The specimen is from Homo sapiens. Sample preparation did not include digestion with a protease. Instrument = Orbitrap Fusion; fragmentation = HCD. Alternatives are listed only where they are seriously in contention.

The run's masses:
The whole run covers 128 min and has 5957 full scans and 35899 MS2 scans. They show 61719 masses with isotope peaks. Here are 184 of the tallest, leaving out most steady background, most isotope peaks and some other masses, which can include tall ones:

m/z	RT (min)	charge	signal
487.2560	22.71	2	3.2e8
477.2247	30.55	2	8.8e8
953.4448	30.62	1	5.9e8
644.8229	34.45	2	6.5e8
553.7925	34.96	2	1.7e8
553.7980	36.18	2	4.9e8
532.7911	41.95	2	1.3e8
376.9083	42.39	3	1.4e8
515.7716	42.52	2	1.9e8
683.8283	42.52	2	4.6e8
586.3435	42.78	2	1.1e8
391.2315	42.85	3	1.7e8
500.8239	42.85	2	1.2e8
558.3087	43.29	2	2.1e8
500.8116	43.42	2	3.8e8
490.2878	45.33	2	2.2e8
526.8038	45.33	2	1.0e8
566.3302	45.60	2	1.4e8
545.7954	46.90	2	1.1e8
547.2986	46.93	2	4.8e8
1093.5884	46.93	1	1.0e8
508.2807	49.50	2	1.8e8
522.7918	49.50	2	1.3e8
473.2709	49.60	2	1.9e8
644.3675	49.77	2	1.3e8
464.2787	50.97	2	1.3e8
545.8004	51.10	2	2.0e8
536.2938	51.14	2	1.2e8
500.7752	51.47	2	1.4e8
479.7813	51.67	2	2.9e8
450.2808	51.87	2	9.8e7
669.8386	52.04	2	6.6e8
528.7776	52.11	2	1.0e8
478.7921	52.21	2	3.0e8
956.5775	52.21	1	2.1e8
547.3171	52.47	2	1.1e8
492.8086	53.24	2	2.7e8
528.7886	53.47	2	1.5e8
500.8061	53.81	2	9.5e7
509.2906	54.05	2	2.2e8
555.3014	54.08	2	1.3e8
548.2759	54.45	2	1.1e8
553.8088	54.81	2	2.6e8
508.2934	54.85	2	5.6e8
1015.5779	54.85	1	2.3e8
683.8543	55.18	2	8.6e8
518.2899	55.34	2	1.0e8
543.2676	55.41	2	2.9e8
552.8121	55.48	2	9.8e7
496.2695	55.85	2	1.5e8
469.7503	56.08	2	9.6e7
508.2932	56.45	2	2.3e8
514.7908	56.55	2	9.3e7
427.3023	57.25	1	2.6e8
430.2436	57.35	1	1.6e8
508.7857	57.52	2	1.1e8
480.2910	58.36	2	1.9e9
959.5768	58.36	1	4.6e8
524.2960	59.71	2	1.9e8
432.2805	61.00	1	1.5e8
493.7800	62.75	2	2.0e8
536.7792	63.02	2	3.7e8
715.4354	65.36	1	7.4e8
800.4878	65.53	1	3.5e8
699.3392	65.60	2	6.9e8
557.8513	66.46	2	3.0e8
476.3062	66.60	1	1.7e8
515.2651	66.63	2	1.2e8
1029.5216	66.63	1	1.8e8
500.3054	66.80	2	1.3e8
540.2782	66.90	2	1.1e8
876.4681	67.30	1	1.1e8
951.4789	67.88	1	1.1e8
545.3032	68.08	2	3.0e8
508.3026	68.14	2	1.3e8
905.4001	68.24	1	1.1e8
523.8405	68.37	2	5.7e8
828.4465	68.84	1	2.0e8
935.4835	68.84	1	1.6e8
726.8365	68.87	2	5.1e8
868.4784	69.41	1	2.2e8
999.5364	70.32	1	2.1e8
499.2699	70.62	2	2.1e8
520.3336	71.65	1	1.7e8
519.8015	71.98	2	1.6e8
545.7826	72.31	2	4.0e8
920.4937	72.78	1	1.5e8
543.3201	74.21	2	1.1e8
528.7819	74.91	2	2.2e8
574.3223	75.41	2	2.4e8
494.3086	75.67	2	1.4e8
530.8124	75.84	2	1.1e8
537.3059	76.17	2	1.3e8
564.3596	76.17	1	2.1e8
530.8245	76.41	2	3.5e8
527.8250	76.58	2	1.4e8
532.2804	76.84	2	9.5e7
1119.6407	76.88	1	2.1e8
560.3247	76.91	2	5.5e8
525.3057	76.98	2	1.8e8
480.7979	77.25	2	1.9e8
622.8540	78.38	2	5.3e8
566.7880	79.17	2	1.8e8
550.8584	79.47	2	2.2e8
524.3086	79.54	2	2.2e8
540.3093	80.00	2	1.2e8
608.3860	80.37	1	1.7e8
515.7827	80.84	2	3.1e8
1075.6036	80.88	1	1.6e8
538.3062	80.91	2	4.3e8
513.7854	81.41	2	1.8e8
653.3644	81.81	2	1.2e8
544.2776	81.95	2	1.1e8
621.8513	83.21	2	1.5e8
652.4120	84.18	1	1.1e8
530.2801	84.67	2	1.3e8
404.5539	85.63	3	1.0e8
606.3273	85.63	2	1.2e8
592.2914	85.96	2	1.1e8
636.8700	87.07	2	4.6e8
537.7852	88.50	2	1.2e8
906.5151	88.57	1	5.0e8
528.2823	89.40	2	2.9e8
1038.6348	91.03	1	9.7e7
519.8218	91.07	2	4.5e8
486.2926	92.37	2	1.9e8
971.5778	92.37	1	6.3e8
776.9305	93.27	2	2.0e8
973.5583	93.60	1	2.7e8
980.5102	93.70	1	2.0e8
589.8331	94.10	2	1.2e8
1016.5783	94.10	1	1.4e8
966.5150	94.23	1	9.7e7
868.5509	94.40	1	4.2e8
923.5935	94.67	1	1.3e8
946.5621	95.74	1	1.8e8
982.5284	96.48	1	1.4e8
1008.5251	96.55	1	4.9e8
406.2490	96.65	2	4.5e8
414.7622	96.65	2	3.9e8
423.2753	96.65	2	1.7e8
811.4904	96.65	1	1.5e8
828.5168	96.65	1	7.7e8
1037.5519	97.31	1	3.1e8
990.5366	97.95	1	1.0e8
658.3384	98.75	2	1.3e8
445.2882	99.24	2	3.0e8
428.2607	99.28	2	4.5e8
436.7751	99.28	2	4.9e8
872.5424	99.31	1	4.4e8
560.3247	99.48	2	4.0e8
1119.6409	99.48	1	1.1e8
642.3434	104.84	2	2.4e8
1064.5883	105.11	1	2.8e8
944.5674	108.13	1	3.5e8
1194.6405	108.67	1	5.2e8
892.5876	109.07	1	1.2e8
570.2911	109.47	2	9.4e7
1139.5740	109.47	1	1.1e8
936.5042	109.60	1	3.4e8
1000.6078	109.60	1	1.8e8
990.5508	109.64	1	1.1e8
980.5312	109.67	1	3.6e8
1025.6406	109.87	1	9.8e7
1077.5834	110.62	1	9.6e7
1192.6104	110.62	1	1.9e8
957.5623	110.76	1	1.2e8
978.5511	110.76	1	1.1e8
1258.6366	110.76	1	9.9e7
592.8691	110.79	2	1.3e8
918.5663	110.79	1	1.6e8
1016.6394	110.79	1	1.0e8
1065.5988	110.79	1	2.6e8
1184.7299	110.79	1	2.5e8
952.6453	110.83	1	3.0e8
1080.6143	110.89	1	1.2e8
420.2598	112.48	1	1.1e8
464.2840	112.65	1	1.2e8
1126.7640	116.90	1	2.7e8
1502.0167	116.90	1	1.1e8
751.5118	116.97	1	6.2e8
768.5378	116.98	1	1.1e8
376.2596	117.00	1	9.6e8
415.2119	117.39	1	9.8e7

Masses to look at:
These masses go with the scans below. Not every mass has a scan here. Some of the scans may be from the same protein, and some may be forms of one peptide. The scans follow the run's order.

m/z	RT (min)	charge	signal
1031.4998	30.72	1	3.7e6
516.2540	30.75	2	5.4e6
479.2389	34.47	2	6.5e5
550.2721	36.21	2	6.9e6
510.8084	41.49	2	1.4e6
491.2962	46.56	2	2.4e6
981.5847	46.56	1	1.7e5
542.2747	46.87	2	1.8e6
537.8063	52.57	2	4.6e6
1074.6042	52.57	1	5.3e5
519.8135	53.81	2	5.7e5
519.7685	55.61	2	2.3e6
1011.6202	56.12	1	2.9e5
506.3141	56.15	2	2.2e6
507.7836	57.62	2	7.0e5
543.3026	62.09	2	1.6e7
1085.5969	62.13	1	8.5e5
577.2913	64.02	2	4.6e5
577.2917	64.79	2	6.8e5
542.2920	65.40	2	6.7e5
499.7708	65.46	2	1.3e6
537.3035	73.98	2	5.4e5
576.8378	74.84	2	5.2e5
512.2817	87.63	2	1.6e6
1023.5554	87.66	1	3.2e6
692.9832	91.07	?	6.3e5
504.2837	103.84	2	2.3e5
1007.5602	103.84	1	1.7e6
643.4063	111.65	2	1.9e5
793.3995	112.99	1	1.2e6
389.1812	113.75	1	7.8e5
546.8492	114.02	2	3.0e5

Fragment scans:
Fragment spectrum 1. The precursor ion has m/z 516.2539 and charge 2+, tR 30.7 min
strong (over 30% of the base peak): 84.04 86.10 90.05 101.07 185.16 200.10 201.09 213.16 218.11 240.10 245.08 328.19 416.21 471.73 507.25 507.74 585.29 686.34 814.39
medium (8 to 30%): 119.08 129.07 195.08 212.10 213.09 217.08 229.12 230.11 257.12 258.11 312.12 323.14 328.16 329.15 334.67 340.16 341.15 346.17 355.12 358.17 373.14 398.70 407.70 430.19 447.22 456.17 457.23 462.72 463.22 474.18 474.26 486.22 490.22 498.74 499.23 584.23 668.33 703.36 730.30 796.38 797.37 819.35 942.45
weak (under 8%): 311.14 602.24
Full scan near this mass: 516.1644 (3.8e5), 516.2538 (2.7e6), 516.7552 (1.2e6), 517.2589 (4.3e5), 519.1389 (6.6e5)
Ions assigned: y1 +A = 90.05, y2 +Q = 218.11, y3 +Q = 346.17, y4 +T = 447.22, y7 +DEQ = 819.35, b2 +VL = 213.16, b3 +D = 328.19, b4 +E = 457.23, b5 +Q = 585.29, b6 +T = 686.34, b7 +Q = 814.39, b8 +Q = 942.45, y2-H2O = 200.10, y2-NH3 = 201.09, y3-H2O = 328.16, y3-NH3 = 329.15, y4-NH3 = 430.19, b6-H2O = 668.33, b7-H2O = 796.38, b7-NH3 = 797.37, a2 = 185.16, precursor-H2O++ = 507.25, precursor-NH3++ = 507.74, int(QT-H2O) = 212.10, int(DE-CO) = 217.08, int(LD) = 229.12, int(QT) = 230.11, int(EQ-H2O) = 240.10, int(DE) = 245.08, int(QQ) = 257.12, int(EQ) = 258.11, int(QTQ-H2O) = 340.16, int(DEQ-H2O) = 355.12, int(QTQ) = 358.17, int(DEQ) = 373.14, int(DEQT) = 474.18, int(LDEQ) = 486.22, E-H2O immonium = 84.04, L/I immonium = 86.10, Q immonium = 101.07
Match: VLDEQTQQA, probability 99%

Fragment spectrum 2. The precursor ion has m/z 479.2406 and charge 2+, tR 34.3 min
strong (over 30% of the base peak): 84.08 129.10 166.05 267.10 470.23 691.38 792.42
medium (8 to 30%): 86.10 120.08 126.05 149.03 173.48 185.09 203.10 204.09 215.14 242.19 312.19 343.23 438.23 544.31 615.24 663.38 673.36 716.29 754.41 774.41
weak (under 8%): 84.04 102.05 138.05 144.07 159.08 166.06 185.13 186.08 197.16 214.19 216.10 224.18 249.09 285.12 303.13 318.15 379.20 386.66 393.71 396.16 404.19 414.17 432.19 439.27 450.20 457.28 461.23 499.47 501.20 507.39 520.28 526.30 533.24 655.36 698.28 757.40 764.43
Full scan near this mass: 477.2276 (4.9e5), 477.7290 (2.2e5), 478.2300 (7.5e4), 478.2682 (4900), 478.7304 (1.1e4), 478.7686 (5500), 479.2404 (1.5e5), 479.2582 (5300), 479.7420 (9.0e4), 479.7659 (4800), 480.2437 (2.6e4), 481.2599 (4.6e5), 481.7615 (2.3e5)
Ions assigned: y1 +M[Oxidation] = 166.05, y2 +T = 267.10, y3 +F = 414.17, y4 +S = 501.20, y6 +GG = 615.24, y7 +T = 716.29, b2 +KL = 242.19, b3 +T = 343.23, b5 +GG = 457.28, b6 +S = 544.31, b7 +F = 691.38, b8 +T = 792.42, y1-CH4SO = 102.05, y2-CH4SO = 203.10, y2-H2O = 249.09, y3-H2O = 396.16, y7-H2O = 698.28, b2-H2O = 224.18, b5-H2O = 439.27, b6-H2O = 526.30, b7-H2O = 673.36, b8-H2O = 774.41, a2 = 214.19, a7 = 663.38, a8 = 764.43, precursor-H2O++ = 470.23, int(TG) = 159.08, int(LT) = 215.14, int(TGG) = 216.10, int(TGGS) = 303.13, K-NH3 immonium = 84.08, L/I immonium = 86.10, F immonium = 120.08
Match: KLTGGSFTM[Oxidation], probability 99%

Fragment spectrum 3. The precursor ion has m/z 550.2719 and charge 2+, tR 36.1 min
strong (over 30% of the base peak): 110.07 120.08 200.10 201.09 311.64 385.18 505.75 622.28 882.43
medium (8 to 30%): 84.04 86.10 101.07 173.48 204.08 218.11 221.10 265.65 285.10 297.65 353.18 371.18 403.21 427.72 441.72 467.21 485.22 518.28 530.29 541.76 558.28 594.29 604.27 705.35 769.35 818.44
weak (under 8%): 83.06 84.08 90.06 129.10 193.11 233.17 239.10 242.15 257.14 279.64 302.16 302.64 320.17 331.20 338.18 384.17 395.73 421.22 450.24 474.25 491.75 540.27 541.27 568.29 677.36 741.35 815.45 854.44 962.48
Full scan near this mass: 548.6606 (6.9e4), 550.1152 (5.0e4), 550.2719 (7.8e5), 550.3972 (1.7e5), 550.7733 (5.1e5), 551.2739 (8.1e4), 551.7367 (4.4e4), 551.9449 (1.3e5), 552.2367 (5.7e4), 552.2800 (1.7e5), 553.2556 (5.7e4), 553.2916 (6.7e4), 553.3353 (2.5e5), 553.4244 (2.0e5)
Ions assigned: y1 +A = 90.06, y2 +Q = 218.11, y3 +I = 331.20, y7 = 815.45, y8 +M[Oxidation] = 962.48, b2 +HM[Oxidation] = 285.10, b3 +V = 384.17, b4 +T = 485.22, b5 +H = 622.28, b5++ = 311.64, b6 +F = 769.35, b6++ = 385.18, b7 +I = 882.43, b7++ = 441.72, b8++ +Q = 505.75, y2-H2O = 200.10, y2-NH3 = 201.09, b2-CH4SO = 221.10, b3-CH4SO = 320.17, b4-CH4SO = 421.22, b4-H2O = 467.21, b5-CH4SO = 558.28, b5-H2O = 604.27, b5-H2O++ = 302.64, b6-CH4SO = 705.35, b7-CH4SO = 818.44, a5 = 594.29, a6 = 741.35, a7 = 854.44, precursor-CH4SO++ = 518.28, precursor-H2O++ = 541.27, precursor-NH3++ = 541.76, int(IQ) = 242.15, int(VTH) = 338.18, Q-NH3 immonium = 84.04, L/I immonium = 86.10, Q immonium = 101.07, H immonium = 110.07, F immonium = 120.08
Match: HM[Oxidation]VTHFIQA, probability 99%

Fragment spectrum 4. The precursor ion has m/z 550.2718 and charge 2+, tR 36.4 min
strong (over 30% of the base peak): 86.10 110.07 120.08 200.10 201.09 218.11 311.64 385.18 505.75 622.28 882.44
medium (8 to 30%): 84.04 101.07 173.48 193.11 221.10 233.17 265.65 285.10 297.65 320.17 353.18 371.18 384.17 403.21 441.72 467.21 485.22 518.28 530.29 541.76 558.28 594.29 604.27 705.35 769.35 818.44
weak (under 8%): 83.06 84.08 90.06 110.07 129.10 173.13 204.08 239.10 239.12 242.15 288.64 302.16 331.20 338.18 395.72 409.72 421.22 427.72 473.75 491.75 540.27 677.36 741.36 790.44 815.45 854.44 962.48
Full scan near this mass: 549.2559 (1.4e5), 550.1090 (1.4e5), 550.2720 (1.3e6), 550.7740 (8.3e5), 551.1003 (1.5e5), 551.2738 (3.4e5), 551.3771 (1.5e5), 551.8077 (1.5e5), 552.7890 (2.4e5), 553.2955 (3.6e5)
The same precursor as scan 3 and at about the same time. Shared peaks include scan 3's b7, b7++, b8++, y1, y2, y3, y7 and y8.
Ions assigned: y1 +A = 90.06, y2 +Q = 218.11, y3 +I = 331.20, y7 = 815.45, y8 +M[Oxidation] = 962.48, b2 +HM[Oxidation] = 285.10, b3 +V = 384.17, b4 +T = 485.22, b5 +H = 622.28, b5++ = 311.64, b6 +F = 769.35, b6++ = 385.18, b7 +I = 882.44, b7++ = 441.72, b8++ +Q = 505.75, y2-H2O = 200.10, y2-NH3 = 201.09, b2-CH4SO = 221.10, b3-CH4SO = 320.17, b4-CH4SO = 421.22, b4-H2O = 467.21, b5-CH4SO = 558.28, b5-H2O = 604.27, b6-CH4SO = 705.35, b7-CH4SO = 818.44, a5 = 594.29, a6 = 741.36, a7 = 854.44, precursor-CH4SO++ = 518.28, precursor-NH3++ = 541.76, int(TH) = 239.12, int(IQ) = 242.15, int(VTH) = 338.18, Q-NH3 immonium = 84.04, L/I immonium = 86.10, Q immonium = 101.07, H immonium = 110.07, F immonium = 120.08
Match: HM[Oxidation]VTHFIQA, probability 99%

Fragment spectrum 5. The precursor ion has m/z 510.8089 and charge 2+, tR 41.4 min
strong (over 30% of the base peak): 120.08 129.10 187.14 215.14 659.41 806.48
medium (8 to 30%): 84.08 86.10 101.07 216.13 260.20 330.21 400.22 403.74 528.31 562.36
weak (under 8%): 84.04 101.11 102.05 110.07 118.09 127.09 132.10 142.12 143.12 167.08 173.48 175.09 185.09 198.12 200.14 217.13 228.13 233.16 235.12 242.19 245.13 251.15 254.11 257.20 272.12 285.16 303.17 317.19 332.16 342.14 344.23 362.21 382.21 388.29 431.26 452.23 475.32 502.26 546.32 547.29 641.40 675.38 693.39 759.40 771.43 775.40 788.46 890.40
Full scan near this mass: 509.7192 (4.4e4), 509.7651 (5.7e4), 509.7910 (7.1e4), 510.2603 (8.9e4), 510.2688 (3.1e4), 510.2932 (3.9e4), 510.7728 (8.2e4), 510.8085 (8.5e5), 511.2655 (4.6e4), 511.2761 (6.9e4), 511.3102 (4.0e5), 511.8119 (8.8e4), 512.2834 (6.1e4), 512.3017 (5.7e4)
Ions assigned: y1 +L = 132.10, y2 +K = 260.20, y3 +K = 388.29, y4 +S = 475.32, y5 +S = 562.36, y6 +P = 659.41, y6++ = 330.21, y7 +F = 806.48, y7++ = 403.74, b2 +TL = 215.14, b3 +F = 362.21, y2-H2O = 242.19, y6-H2O = 641.40, y7-H2O = 788.46, a2 = 187.14, int(PS-H2O) = 167.08, int(PS) = 185.09, int(SK-H2O) = 198.12, int(SK) = 216.13, int(FP-CO) = 217.13, int(FP) = 245.13, int(PSS-H2O) = 254.11, int(KK) = 257.20, int(PSS) = 272.12, int(SSK-H2O) = 285.16, int(SSK) = 303.17, int(FPS) = 332.16, int(SKK) = 344.23, int(PSSK) = 400.22, int(SSKK) = 431.26, int(PSSKK) = 528.31, K-NH3 immonium = 84.08, L/I immonium = 86.10, K immonium = 101.11, F immonium = 120.08
Match: TLFPSSKKL, probability 99%

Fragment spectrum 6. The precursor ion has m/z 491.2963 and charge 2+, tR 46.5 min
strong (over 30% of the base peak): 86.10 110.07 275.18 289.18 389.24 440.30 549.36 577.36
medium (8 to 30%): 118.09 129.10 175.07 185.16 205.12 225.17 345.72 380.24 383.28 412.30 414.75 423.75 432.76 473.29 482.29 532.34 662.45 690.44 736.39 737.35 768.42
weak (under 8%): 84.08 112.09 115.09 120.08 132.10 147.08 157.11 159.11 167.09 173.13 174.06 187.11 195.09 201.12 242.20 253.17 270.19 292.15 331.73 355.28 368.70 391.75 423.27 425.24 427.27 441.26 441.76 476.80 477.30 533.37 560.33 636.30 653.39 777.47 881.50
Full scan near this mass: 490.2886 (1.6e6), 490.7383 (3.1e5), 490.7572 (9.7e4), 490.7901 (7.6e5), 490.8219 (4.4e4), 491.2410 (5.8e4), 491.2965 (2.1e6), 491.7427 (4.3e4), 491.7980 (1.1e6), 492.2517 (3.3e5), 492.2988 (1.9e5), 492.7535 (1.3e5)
Ions assigned: y1 +V = 118.09, y2 +S = 205.12, y3 +S = 292.15, b2 +RI = 270.19, b3 +L = 383.28, b4 +G = 440.30, b5 +H = 577.36, b5++ = 289.18, b6 +L = 690.44, b6++ = 345.72, b7 +S = 777.47, b7++ = 389.24, b8++ +S = 432.76, y2-H2O = 187.11, b2-NH3 = 253.17, b4-NH3 = 423.27, b5-NH3 = 560.33, b7-H2O++ = 380.24, b8-H2O++ = 423.75, a2 = 242.20, a3 = 355.28, a4 = 412.30, a5 = 549.36, a6 = 662.45, precursor-H2O++ = 482.29, int(SS-CO) = 147.08, int(GH-CO) = 167.09, int(LS-CO) = 173.13, int(SS) = 175.07, int(GH) = 195.09, int(LS) = 201.12, L/I immonium = 86.10, H immonium = 110.07, R-NH3 immonium = 112.09
Match: RILGHLSSV, probability 99%

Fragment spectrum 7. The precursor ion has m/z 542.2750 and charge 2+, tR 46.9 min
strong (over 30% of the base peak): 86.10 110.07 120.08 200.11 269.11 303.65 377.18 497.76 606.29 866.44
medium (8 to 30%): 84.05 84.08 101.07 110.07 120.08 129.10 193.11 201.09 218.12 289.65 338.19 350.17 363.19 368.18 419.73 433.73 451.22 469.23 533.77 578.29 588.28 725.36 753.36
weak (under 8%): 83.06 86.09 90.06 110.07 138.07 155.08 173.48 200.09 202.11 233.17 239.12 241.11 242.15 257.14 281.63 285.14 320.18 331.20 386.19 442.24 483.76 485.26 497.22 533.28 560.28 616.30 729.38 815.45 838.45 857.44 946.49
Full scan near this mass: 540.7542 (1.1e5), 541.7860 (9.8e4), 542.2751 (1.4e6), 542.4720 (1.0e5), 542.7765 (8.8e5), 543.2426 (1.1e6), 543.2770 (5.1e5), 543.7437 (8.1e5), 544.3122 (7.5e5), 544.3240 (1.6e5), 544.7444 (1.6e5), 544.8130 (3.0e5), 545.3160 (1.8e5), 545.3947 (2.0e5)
Relative to scan 4, this peptide measures about 15.99 Da lighter. Shared peaks include scan 4's y1, y2, y3 and y7. Shifted by that mass, divided by the ion's charge: scan 4's b2 to 269.11, b3 to 368.18, b4 to 469.23, b5 to 606.29, b5++ to 303.65.
Ions assigned: y1 +A = 90.06, y2 +Q = 218.12, y3 +I = 331.20, y7 = 815.45, y8 +M = 946.49, b2 +HM = 269.11, b3 +V = 368.18, b4 +T = 469.23, b5 +H = 606.29, b5++ = 303.65, b6 +F = 753.36, b6++ = 377.18, b7 +I = 866.44, b7++ = 433.73, b8++ +Q = 497.76, y2-H2O = 200.11, y2-NH3 = 201.09, b3-H2O = 350.17, b4-H2O = 451.22, b5-H2O = 588.28, a2 = 241.11, a5 = 578.29, a6 = 725.36, a7 = 838.45, precursor-H2O++ = 533.28, precursor-NH3++ = 533.77, int(TH) = 239.12, int(IQ) = 242.15, int(HF-CO) = 257.14, int(HF) = 285.14, int(VTH-H2O) = 320.18, int(VTH) = 338.19, int(THF) = 386.19, int(VTHF) = 485.26, Q-NH3 immonium = 84.05, L/I immonium = 86.10, Q immonium = 101.07, H immonium = 110.07, F immonium = 120.08
Match: HMVTHFIQA, probability 99%

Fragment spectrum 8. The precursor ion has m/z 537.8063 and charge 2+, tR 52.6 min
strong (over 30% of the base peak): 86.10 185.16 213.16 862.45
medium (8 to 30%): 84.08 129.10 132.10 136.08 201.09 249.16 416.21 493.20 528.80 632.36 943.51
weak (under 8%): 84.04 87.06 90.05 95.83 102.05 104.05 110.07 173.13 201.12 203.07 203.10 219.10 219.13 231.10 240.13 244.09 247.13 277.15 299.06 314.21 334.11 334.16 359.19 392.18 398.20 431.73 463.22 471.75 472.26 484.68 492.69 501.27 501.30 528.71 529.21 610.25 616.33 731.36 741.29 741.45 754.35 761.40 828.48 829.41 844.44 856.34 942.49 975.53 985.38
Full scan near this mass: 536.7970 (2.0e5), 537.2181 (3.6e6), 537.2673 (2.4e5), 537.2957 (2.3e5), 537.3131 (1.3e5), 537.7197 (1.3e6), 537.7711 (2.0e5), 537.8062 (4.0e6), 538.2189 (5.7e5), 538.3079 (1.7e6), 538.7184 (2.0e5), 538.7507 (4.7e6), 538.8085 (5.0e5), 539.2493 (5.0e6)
Ions assigned: y1 +L = 132.10, y2 +D = 247.13, y3 +S = 334.16, y6 +KGI = 632.36, y7 +E = 761.40, y8 +T = 862.45, y8++ = 431.73, y9 +I = 975.53, b2 +VI = 213.16, b3 +T = 314.21, b7 = 741.45, b8 +S = 828.48, b9 +D = 943.51, b9++ = 472.26, y8-H2O = 844.44, a2 = 185.16, precursor-H2O++ = 528.80, int(IS-CO) = 173.13, int(IS) = 201.12, int(SD) = 203.07, int(TE-CO) = 203.10, int(TE) = 231.10, int(TEK) = 359.19, int(TEKG) = 416.21, E-H2O immonium = 84.04, K-NH3 immonium = 84.08, L/I immonium = 86.10, E immonium = 102.05
Match: VITEKGISDL, probability 99%
Probable second peptide in the scan: YLDAM[Oxidation]MNEA (2+), giving y1 = 90.05, y2 = 219.10, b2 = 277.15, b3 = 392.18, b4 = 463.22, b5 = 610.25, b6 = 741.29

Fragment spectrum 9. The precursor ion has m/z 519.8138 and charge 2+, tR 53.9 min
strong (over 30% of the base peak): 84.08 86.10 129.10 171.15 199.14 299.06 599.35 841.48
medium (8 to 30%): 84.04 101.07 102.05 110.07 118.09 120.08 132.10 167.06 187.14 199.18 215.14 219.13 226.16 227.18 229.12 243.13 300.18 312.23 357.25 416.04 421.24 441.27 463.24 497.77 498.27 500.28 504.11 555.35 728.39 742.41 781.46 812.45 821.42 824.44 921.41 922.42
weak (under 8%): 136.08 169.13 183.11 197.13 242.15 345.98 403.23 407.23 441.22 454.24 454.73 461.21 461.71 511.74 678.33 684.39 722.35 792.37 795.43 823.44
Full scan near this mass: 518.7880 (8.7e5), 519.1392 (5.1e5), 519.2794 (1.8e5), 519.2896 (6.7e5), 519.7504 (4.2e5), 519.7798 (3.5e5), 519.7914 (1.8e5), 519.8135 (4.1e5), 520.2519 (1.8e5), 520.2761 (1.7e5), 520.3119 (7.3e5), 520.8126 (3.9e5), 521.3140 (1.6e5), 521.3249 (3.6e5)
Ions assigned: y1 +L = 132.10, y3 +PK = 357.25, y5 +PT = 555.35, y6 +E = 684.39, y7 +Q = 812.45, b2 +LL = 227.18, y4-NH3 = 441.27, y7-NH3 = 795.43, a2 = 199.18, E-H2O immonium = 84.04, K-NH3 immonium = 84.08, L/I immonium = 86.10, Q immonium = 101.07, E immonium = 102.05
Match: LLQEPTPKL, probability 99%

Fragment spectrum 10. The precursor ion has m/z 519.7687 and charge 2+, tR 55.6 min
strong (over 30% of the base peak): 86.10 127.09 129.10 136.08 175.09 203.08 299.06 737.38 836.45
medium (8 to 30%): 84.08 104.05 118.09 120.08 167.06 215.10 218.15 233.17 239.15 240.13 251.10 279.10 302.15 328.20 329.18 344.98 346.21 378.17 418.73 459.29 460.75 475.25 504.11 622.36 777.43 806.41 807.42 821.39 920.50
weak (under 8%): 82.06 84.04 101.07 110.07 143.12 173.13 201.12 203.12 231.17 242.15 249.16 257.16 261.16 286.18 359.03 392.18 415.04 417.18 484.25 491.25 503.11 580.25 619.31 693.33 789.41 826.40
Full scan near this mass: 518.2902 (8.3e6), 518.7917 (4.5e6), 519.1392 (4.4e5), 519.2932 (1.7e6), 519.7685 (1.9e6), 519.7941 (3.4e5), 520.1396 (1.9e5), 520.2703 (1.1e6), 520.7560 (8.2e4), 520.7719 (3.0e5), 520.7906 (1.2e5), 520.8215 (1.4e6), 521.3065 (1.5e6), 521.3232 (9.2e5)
Ions assigned: y2 +KA = 218.15, y3 +Q = 346.21, y4 +L = 459.29, y5 +Y = 622.36, y6 +D = 737.38, y7 +V = 836.45, y7++ = 418.73, y8++ +M = 484.25, b2 +AM = 203.08, b3 +V = 302.15, b4 +D = 417.18, b5 +Y = 580.25, b6 +L = 693.33, b7 +Q = 821.39, b8++ +K = 475.25, y2-NH3 = 201.12, y3-H2O = 328.20, y3-NH3 = 329.18, a2 = 175.09, int(VD) = 215.10, int(LQ) = 242.15, int(DY-CO) = 251.10, int(QK) = 257.16, int(DY) = 279.10, int(VDY) = 378.17, int(DYL) = 392.18, int(VDYL) = 491.25, Q-NH3 immonium = 84.04, K-NH3 immonium = 84.08, L/I immonium = 86.10, Q immonium = 101.07, M immonium = 104.05, Y immonium = 136.08
Match: AMVDYLQKA, probability 99%

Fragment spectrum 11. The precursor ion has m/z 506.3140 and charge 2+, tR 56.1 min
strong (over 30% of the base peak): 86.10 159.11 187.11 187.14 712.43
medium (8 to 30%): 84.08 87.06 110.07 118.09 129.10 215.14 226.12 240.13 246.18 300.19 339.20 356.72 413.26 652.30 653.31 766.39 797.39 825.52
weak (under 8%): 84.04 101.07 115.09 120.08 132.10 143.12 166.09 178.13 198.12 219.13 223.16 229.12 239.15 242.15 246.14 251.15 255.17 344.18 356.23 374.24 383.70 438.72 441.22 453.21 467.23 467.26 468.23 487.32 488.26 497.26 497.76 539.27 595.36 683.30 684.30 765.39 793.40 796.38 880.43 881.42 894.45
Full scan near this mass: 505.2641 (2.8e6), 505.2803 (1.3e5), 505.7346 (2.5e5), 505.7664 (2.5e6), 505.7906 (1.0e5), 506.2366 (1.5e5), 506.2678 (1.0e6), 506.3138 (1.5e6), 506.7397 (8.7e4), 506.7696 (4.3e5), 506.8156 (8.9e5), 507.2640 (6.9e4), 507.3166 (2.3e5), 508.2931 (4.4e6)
Ions assigned: y1 +V = 118.09, y2 +K = 246.18, y3 +Q = 374.24, y4 +I = 487.32, y6 +PQ = 712.43, y6++ = 356.72, y7 +I = 825.52, y7++ = 413.26, b2 +SV = 187.11, b3 +I = 300.19, y3-H2O = 356.23, a2 = 159.11, int(PQ-CO) = 198.12, int(PQ) = 226.12, int(QI) = 242.15, int(IPQ) = 339.20, int(PQIQ) = 467.26, int(PQIQK) = 595.36, Q-NH3 immonium = 84.04, K-NH3 immonium = 84.08, L/I immonium = 86.10, Q immonium = 101.07
Match: SVIPQIQKV, probability 99%

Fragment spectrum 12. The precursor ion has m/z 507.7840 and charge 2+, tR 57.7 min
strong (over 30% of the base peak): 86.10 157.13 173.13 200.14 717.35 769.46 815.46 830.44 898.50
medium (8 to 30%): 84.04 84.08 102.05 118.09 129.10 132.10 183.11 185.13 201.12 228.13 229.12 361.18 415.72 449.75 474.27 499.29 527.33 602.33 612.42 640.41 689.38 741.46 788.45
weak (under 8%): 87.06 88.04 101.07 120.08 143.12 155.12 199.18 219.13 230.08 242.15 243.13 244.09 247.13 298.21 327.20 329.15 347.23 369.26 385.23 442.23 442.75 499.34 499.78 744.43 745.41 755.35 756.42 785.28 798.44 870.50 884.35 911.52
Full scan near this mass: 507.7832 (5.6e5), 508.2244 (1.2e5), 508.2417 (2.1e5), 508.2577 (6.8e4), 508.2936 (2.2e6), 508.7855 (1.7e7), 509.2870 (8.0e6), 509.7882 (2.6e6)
Ions assigned: y3 +REG = 361.18, y4 +I = 474.27, y5 +Q = 602.33, y6 +D = 717.35, y7 +L = 830.44, y7++ = 415.72, b2 +AL = 185.13, b3 +L = 298.21, a2 = 157.13, E-H2O immonium = 84.04, L/I immonium = 86.10, D immonium = 88.04, Q immonium = 101.07, E immonium = 102.05
Match: ALLDQIREG, probability 99%

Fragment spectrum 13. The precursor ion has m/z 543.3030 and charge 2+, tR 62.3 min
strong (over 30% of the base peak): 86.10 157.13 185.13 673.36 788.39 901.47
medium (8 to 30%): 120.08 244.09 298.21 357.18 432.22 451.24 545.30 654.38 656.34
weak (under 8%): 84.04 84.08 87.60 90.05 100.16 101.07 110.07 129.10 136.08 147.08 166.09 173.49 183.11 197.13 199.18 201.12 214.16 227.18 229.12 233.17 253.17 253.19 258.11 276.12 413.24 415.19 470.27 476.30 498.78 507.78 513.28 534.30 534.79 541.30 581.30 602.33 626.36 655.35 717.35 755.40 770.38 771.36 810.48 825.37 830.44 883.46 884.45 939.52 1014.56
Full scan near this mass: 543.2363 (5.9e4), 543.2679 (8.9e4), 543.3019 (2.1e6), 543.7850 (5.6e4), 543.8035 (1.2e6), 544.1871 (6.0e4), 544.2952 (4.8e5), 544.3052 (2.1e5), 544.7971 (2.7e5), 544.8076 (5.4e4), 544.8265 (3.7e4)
Against scan 12, this peptide measures about 71.04 Da heavier. The peaks in common include that scan's b2 and b3. Shifted by that mass: scan 12's y3 to 432.22 (y4 here), y4 to 545.30 (y5 here), y5 to 673.36 (y6 here), y6 to 788.39 (y7 here), y7 to 901.47 (y8 here).
Ions assigned: y1 +A = 90.05, y2 +G = 147.08, y3 +E = 276.12, y4 +R = 432.22, y5 +I = 545.30, y6 +Q = 673.36, y7 +D = 788.39, y8 +L = 901.47, y8++ = 451.24, y9 +L = 1014.56, y9++ = 507.78, b2 +AL = 185.13, b3 +L = 298.21, b4 +D = 413.24, b5 +Q = 541.30, b6 +I = 654.38, b7 +R = 810.48, b8 +E = 939.52, b8++ = 470.27, b9++ +G = 498.78, y3-H2O = 258.11, y4-NH3 = 415.19, y6-H2O = 655.35, y6-NH3 = 656.34, y7-H2O = 770.38, y7-NH3 = 771.36, y8-H2O = 883.46, y8-NH3 = 884.45, a2 = 157.13, precursor-H2O++ = 534.30, precursor-NH3++ = 534.79, int(LL-CO) = 199.18, int(LD-CO) = 201.12, int(LL) = 227.18, int(LD) = 229.12, int(DQ) = 244.09, int(LDQ) = 357.18, int(DQIR) = 513.28, E-H2O immonium = 84.04, L/I immonium = 86.10, Q immonium = 101.07
Match: ALLDQIREGA, probability 99%

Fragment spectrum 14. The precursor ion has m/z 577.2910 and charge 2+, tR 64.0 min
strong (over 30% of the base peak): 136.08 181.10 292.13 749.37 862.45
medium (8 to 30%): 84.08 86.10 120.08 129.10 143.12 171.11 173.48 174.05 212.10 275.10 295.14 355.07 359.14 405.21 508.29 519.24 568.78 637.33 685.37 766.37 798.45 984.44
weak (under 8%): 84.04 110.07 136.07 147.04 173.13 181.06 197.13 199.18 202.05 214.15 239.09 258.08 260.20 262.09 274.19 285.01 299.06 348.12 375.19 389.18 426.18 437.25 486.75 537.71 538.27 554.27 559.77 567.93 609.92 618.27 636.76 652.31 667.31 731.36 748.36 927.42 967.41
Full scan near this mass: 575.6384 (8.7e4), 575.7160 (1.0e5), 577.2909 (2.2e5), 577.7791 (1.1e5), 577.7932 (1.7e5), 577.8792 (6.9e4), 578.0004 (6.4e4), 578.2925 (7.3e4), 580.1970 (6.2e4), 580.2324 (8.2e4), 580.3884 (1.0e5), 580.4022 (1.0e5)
Ions assigned: y2 +KL = 260.20, y5 +NMM[Oxidation] = 652.31, y6 +P = 749.37, y6++ = 375.19, y7 +L = 862.45, b2 +YQ = 292.13, b3 +L = 405.21, y6-CH4SO = 685.37, y7-CH4SO = 798.45, b2-NH3 = 275.10, precursor-NH3++ = 568.78, int(PN) = 212.10, int(PNMM[Oxidation]K) = 618.27, Q-NH3 immonium = 84.04, K-NH3 immonium = 84.08, L/I immonium = 86.10, Y immonium = 136.08
Match: YQLPNMM[Oxidation]KL, probability 55%; YQLPNM[Oxidation]MKL, probability 40%
The site of the modification is ambiguous.

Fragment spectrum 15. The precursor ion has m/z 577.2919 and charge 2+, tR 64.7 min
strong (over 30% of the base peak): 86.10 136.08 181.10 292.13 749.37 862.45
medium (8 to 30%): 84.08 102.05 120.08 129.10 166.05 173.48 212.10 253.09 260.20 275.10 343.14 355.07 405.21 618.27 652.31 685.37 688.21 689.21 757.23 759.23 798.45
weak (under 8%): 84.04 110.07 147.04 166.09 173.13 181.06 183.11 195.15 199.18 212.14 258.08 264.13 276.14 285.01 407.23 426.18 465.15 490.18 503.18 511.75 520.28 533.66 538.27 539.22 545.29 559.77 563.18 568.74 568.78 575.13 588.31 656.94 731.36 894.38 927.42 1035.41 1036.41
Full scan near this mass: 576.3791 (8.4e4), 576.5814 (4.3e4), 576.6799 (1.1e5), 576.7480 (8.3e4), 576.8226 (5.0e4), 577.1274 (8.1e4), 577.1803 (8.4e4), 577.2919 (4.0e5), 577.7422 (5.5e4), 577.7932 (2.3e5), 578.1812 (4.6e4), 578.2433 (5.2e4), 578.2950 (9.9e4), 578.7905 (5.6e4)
Ions assigned: y2 +KL = 260.20, y3 +M[Oxidation] = 407.23, y4 +M = 538.27, y6 +PN = 749.37, y7 +L = 862.45, b2 +YQ = 292.13, b3 +L = 405.21, b7 = 894.38, b8++ +K = 511.75, y5-CH4SO = 588.31, y6-CH4SO = 685.37, y7-CH4SO = 798.45, b2-NH3 = 275.10, a2 = 264.13, precursor-CH4SO++ = 545.29, precursor-NH3++ = 568.78, int(PN) = 212.10, int(M[Oxidation]K) = 276.14, int(PNM) = 343.14, int(PNMM[Oxidation]) = 490.18, int(PNMM[Oxidation]K) = 618.27, Q-NH3 immonium = 84.04, K-NH3 immonium = 84.08, L/I immonium = 86.10, Y immonium = 136.08
Match: YQLPNMM[Oxidation]KL, probability 95%

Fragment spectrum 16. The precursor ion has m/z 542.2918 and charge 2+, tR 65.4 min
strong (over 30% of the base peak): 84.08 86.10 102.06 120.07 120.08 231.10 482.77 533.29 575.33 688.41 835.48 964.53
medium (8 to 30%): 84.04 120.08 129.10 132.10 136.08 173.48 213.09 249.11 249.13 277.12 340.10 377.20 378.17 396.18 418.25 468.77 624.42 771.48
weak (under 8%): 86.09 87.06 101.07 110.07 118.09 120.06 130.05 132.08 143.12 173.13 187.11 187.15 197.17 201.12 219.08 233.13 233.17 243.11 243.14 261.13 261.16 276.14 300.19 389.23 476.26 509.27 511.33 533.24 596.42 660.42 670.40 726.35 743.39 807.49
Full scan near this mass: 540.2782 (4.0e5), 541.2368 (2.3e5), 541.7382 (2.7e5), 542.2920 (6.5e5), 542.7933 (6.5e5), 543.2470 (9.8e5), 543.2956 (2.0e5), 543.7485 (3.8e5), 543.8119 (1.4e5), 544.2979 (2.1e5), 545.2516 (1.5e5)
Ions assigned: y1 +T = 120.07, y2 +E = 249.11, y3 +F = 396.18, y4 +L = 509.27, b2 +KM[Oxidation] = 276.14, b3 +I = 389.23, b4 +S = 476.26, b5 +V = 575.33, b6 +L = 688.41, b7 +F = 835.48, b7++ = 418.25, b8 +E = 964.53, b8++ = 482.77, y1-H2O = 102.06, y2-H2O = 231.10, y3-H2O = 378.17, b5-CH4SO = 511.33, b6-CH4SO = 624.42, b6-H2O = 670.40, b7-CH4SO = 771.48, a6 = 660.42, a7 = 807.49, precursor-H2O++ = 533.29, int(IS-CO) = 173.13, int(SV) = 187.11, int(IS) = 201.12, int(M[Oxidation]I-CO) = 233.13, int(LF-CO) = 233.17, int(FE-CO) = 249.13, int(M[Oxidation]I) = 261.13, int(LF) = 261.16, int(FE) = 277.12, int(ISV) = 300.19, E-H2O immonium = 84.04, K-NH3 immonium = 84.08, L/I immonium = 86.10, F immonium = 120.08
Match: KM[Oxidation]ISVLFET, probability 99%

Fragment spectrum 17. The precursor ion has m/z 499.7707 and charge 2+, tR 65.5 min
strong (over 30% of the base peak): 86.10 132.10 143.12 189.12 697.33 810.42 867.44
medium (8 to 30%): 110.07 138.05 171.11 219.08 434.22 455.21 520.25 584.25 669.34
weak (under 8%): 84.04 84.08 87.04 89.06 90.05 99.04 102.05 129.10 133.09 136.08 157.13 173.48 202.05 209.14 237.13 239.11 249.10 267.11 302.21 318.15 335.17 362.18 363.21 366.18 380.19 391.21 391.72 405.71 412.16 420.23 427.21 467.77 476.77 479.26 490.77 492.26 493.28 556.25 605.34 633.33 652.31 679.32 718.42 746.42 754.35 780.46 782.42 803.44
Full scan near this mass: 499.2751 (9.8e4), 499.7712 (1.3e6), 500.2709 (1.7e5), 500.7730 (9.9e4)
Ions assigned: y1 +I = 132.10, y2 +G = 189.12, y3 +L = 302.21, y7 = 780.46, b2 +AM[Oxidation] = 219.08, b3 +V = 318.15, b4 +H = 455.21, b5 +E = 584.25, b6 +L = 697.33, b7 +L = 810.42, b7++ = 405.71, b8 +G = 867.44, b8++ = 434.22, y2-H2O = 171.11, b4-CH4SO = 391.21, b5-CH4SO = 520.25, b6-CH4SO = 633.33, b6-H2O = 679.32, b7-CH4SO = 746.42, b8-CH4SO = 803.44, a4 = 427.21, a5 = 556.25, a6 = 669.34, a7 = 782.42, precursor-CH4SO++ = 467.77, precursor-H2O++ = 490.77, int(VH-CO) = 209.14, int(VH) = 237.13, int(HE-CO) = 239.11, int(HE-H2O) = 249.10, int(HE) = 267.11, int(HEL-H2O) = 362.18, int(VHE) = 366.18, int(HEL) = 380.19, int(VHEL) = 479.26, int(HELL) = 493.28, E-H2O immonium = 84.04, L/I immonium = 86.10, E immonium = 102.05, H immonium = 110.07
Match: AM[Oxidation]VHELLGI, probability 99%

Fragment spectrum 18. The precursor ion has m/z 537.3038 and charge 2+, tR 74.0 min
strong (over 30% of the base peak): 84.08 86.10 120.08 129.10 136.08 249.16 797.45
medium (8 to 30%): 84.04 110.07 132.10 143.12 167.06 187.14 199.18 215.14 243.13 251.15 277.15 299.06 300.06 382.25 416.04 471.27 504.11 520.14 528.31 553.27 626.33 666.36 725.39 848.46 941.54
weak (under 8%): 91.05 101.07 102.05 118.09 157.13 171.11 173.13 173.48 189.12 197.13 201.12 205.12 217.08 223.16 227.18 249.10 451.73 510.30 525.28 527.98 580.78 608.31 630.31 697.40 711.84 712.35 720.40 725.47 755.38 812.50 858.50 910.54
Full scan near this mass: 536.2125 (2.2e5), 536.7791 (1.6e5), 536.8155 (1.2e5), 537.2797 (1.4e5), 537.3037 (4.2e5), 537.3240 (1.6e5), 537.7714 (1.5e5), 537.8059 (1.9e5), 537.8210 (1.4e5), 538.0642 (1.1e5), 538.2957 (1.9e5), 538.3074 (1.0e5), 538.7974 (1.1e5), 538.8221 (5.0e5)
Ions assigned: y1 +L = 132.10, y3 +HL = 382.25, y4 +Q = 510.30, y7 +SSI = 797.45, y8 +L = 910.54, b2 +YL = 277.15, y2-H2O = 227.18, a2 = 249.16, int(LS-CO) = 173.13, int(LS) = 201.12, int(HL-CO) = 223.16, int(HL) = 251.15, Q-NH3 immonium = 84.04, L/I immonium = 86.10, Q immonium = 101.07, H immonium = 110.07, Y immonium = 136.08
Match: YLSSIQHLL, probability 99%

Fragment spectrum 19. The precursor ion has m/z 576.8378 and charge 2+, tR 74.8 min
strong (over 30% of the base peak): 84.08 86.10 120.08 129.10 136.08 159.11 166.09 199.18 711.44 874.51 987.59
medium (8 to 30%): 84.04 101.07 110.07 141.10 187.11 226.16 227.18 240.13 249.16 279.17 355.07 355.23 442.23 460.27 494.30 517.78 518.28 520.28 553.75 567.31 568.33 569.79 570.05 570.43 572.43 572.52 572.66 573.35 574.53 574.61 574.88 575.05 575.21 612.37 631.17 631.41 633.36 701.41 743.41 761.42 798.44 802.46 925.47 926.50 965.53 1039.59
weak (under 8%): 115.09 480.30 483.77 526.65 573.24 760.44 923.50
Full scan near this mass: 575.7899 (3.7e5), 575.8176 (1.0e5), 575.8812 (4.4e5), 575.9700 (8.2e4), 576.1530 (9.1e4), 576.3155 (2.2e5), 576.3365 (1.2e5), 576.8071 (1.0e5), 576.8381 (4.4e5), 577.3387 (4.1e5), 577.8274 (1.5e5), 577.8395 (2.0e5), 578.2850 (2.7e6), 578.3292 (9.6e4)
Ions assigned: y1 +F = 166.09, y2 +L = 279.17, y3 +Y = 442.23, y6 +KEV = 798.44, y7 +Q = 926.50, y8 +L = 1039.59, b2 +IL = 227.18, b3 +Q = 355.23, b5 +KE = 612.37, b6 +V = 711.44, b7 +Y = 874.51, b8 +L = 987.59, b8++ = 494.30, a2 = 199.18, precursor-NH3++ = 568.33, int(KEVY) = 520.28, E-H2O immonium = 84.04, K-NH3 immonium = 84.08, L/I immonium = 86.10, Q immonium = 101.07, F immonium = 120.08, Y immonium = 136.08
Match: ILQKEVYLF, probability 99%
Probable second peptide in the scan: SVYTQIWRV (2+), giving b2 = 187.11, y3 = 460.27, y4 = 573.35, y5 = 701.41, y6 = 802.46, y7 = 965.53

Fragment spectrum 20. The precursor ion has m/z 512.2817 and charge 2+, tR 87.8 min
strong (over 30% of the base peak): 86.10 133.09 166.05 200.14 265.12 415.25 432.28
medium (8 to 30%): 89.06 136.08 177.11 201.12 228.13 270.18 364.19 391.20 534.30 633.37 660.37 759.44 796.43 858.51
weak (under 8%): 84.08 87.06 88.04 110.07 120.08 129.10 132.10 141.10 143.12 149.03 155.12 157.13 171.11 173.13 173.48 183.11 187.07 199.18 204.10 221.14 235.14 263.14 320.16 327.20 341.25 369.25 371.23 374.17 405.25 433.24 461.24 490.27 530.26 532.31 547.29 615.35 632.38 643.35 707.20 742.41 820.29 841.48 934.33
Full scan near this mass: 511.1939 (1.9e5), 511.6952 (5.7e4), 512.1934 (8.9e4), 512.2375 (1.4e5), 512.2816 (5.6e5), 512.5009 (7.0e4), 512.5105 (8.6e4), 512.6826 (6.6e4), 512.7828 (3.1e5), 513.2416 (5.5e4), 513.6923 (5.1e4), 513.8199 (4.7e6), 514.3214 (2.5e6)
Ions assigned: y1 +M[Oxidation] = 166.05, y2 +V = 265.12, y3 +V = 364.19, y5 +GL = 534.30, y6 +V = 633.37, y7 +Y = 796.43, b2 +NL = 228.13, b3 +Y = 391.20, b4 +V = 490.27, b5 +G = 547.29, b6 +L = 660.37, b7 +V = 759.44, b8 +V = 858.51, y2-CH4SO = 201.12, b3-NH3 = 374.17, b5-NH3 = 530.26, b6-NH3 = 643.35, b7-NH3 = 742.41, b8-NH3 = 841.48, a1 = 87.06, a2 = 200.14, a6 = 632.38, int(GL-CO) = 143.12, int(GL) = 171.11, int(YV-CO) = 235.14, int(YV) = 263.14, int(VGL) = 270.18, int(YVG) = 320.16, int(VGLV) = 369.25, int(LYVG) = 433.24, L/I immonium = 86.10, Y immonium = 136.08
Match: NLYVGLVVM[Oxidation], probability 99%

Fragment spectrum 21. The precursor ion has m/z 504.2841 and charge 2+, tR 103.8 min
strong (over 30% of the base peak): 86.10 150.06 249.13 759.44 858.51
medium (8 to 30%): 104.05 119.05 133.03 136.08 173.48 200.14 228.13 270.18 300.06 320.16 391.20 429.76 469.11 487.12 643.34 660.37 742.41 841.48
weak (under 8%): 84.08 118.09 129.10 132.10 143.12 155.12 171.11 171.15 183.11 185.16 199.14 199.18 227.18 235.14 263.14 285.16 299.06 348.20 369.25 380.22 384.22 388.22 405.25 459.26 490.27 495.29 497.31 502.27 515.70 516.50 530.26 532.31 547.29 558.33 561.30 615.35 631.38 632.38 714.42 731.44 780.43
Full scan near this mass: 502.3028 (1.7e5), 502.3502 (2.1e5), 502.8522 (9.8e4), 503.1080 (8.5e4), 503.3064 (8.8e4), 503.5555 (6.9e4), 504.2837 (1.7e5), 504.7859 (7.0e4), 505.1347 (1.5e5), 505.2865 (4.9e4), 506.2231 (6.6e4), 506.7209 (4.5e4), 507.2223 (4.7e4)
Relative to scan 20, the neutral mass is about 16.00 Da lighter. The peaks in common include scan 20's b2, b3, b4, b5, b6, b7 and b8. Shifted by that mass: scan 20's y1 to 150.06, y2 to 249.13, y3 to 348.20, y7 to 780.43.
Ions assigned: y1 +M = 150.06, y2 +V = 249.13, y3 +V = 348.20, y7 = 780.43, b2 +NL = 228.13, b3 +Y = 391.20, b4 +V = 490.27, b5 +G = 547.29, b6 +L = 660.37, b7 +V = 759.44, b8 +V = 858.51, b5-NH3 = 530.26, b6-NH3 = 643.34, b7-NH3 = 742.41, b8-NH3 = 841.48, a2 = 200.14, a6 = 632.38, a7 = 731.44, int(GL-CO) = 143.12, int(GL) = 171.11, int(VV-CO) = 171.15, int(VV) = 199.14, int(YV-CO) = 235.14, int(YV) = 263.14, int(VGL) = 270.18, int(YVG) = 320.16, int(VGLV) = 369.25, L/I immonium = 86.10, M immonium = 104.05, Y immonium = 136.08
Match: NLYVGLVVM, probability 99%

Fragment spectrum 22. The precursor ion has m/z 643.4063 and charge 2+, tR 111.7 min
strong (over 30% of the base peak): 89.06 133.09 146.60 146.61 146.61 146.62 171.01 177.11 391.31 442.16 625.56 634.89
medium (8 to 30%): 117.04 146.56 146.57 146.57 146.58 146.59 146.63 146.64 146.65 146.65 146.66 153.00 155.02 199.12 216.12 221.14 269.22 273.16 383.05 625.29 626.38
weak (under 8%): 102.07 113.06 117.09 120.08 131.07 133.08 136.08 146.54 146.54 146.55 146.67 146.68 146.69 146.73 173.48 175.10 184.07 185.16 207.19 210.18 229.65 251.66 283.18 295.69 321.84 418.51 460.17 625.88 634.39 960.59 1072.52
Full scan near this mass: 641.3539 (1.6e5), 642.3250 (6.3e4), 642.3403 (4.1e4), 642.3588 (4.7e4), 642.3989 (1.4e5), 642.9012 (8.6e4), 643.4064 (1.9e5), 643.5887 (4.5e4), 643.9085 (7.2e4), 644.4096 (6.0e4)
Ions assigned: no ion series assigned
Match: unassigned

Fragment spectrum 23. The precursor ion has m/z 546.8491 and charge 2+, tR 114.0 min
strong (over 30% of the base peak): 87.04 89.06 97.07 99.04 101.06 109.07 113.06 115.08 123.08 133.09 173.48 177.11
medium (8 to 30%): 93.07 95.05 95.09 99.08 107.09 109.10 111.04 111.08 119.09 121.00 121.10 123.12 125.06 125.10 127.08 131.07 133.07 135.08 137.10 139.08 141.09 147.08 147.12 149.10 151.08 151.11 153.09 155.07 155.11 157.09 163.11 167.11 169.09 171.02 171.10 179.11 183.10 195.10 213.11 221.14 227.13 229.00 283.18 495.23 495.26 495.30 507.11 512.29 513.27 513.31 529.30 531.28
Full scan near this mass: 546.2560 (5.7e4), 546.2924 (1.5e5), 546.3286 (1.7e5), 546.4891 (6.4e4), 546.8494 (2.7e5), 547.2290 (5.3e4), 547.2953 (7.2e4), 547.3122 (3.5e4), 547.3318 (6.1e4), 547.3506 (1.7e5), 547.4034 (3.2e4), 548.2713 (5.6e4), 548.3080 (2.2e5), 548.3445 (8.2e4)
Ions assigned: no ion series assigned
Match: unknown

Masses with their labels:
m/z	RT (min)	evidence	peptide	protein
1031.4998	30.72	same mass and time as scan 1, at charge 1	VLDEQTQQA	PHIP (or a close relative)
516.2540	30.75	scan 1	VLDEQTQQA	PHIP (or a close relative)
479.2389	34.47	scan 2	KLTGGSFTM[Oxidation]	PHIP
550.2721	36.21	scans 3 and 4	HM[Oxidation]VTHFIQA	TMBIM6
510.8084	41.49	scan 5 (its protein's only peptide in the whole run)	TLFPSSKKL	CHAMP1 (rests on one peptide)
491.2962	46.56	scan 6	RILGHLSSV	PHIP (or a close relative)
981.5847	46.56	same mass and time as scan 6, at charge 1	RILGHLSSV	PHIP (or a close relative)
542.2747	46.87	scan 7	HMVTHFIQA	TMBIM6
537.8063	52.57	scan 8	VITEKGISDL	CCT3
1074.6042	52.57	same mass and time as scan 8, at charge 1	VITEKGISDL	CCT3
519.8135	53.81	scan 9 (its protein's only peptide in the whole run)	LLQEPTPKL	ZNF174 (rests on one peptide)
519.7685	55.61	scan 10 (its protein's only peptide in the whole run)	AMVDYLQKA	STXBP5 (rests on one peptide)
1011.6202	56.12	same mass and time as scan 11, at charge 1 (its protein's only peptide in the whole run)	SVIPQIQKV	FBXO4 (rests on one peptide)
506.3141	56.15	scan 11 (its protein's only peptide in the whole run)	SVIPQIQKV	FBXO4 (rests on one peptide)
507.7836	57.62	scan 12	ALLDQIREG	WASL
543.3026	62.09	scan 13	ALLDQIREGA	WASL
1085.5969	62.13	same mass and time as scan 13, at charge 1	ALLDQIREGA	WASL
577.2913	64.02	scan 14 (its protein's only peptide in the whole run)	YQLPNMM[Oxidation]KL (site uncertain)	TSHZ3 (rests on one peptide)
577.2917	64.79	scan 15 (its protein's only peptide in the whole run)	YQLPNMM[Oxidation]KL	TSHZ3 (rests on one peptide)
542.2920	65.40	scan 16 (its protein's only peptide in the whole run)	KM[Oxidation]ISVLFET	RWDD3 (rests on one peptide)
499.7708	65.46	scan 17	AM[Oxidation]VHELLGI	VPS45
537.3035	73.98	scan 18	YLSSIQHLL	PEX3
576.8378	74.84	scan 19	ILQKEVYLF	VPS45
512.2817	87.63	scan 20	NLYVGLVVM[Oxidation]	TMBIM6
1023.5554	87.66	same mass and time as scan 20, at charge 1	NLYVGLVVM[Oxidation]	TMBIM6
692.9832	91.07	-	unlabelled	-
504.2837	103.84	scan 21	NLYVGLVVM	TMBIM6
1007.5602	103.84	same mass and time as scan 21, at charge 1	NLYVGLVVM	TMBIM6
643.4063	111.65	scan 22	unlabelled	-
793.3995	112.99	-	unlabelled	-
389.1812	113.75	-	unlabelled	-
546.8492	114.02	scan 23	unlabelled	-

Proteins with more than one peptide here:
- Scans 1, 2 and 6: 3 peptides of PH-interacting protein (PHIP, Q8WWQ0). These scans cover residues 178-186, 573-581 and 1032-1040 of its 1821 residues. 2 of the peptides could also come from a close relative.
- Scans 3, 4, 7, 20 and 21: 2 peptides of Bax inhibitor 1 (TMBIM6, P55061). These scans cover residues 48-56 and 173-181 of its 237 residues.
- Scans 12 and 13: 2 peptides of Actin nucleation-promoting factor WASL (WASL, O00401). These scans cover residues 408-417 of its 505 residues.
- Scans 17 and 19: 2 peptides of Vacuolar protein sorting-associated protein 45 (VPS45, Q9NRW7). These scans cover residues 44-52 and 234-242 of its 570 residues.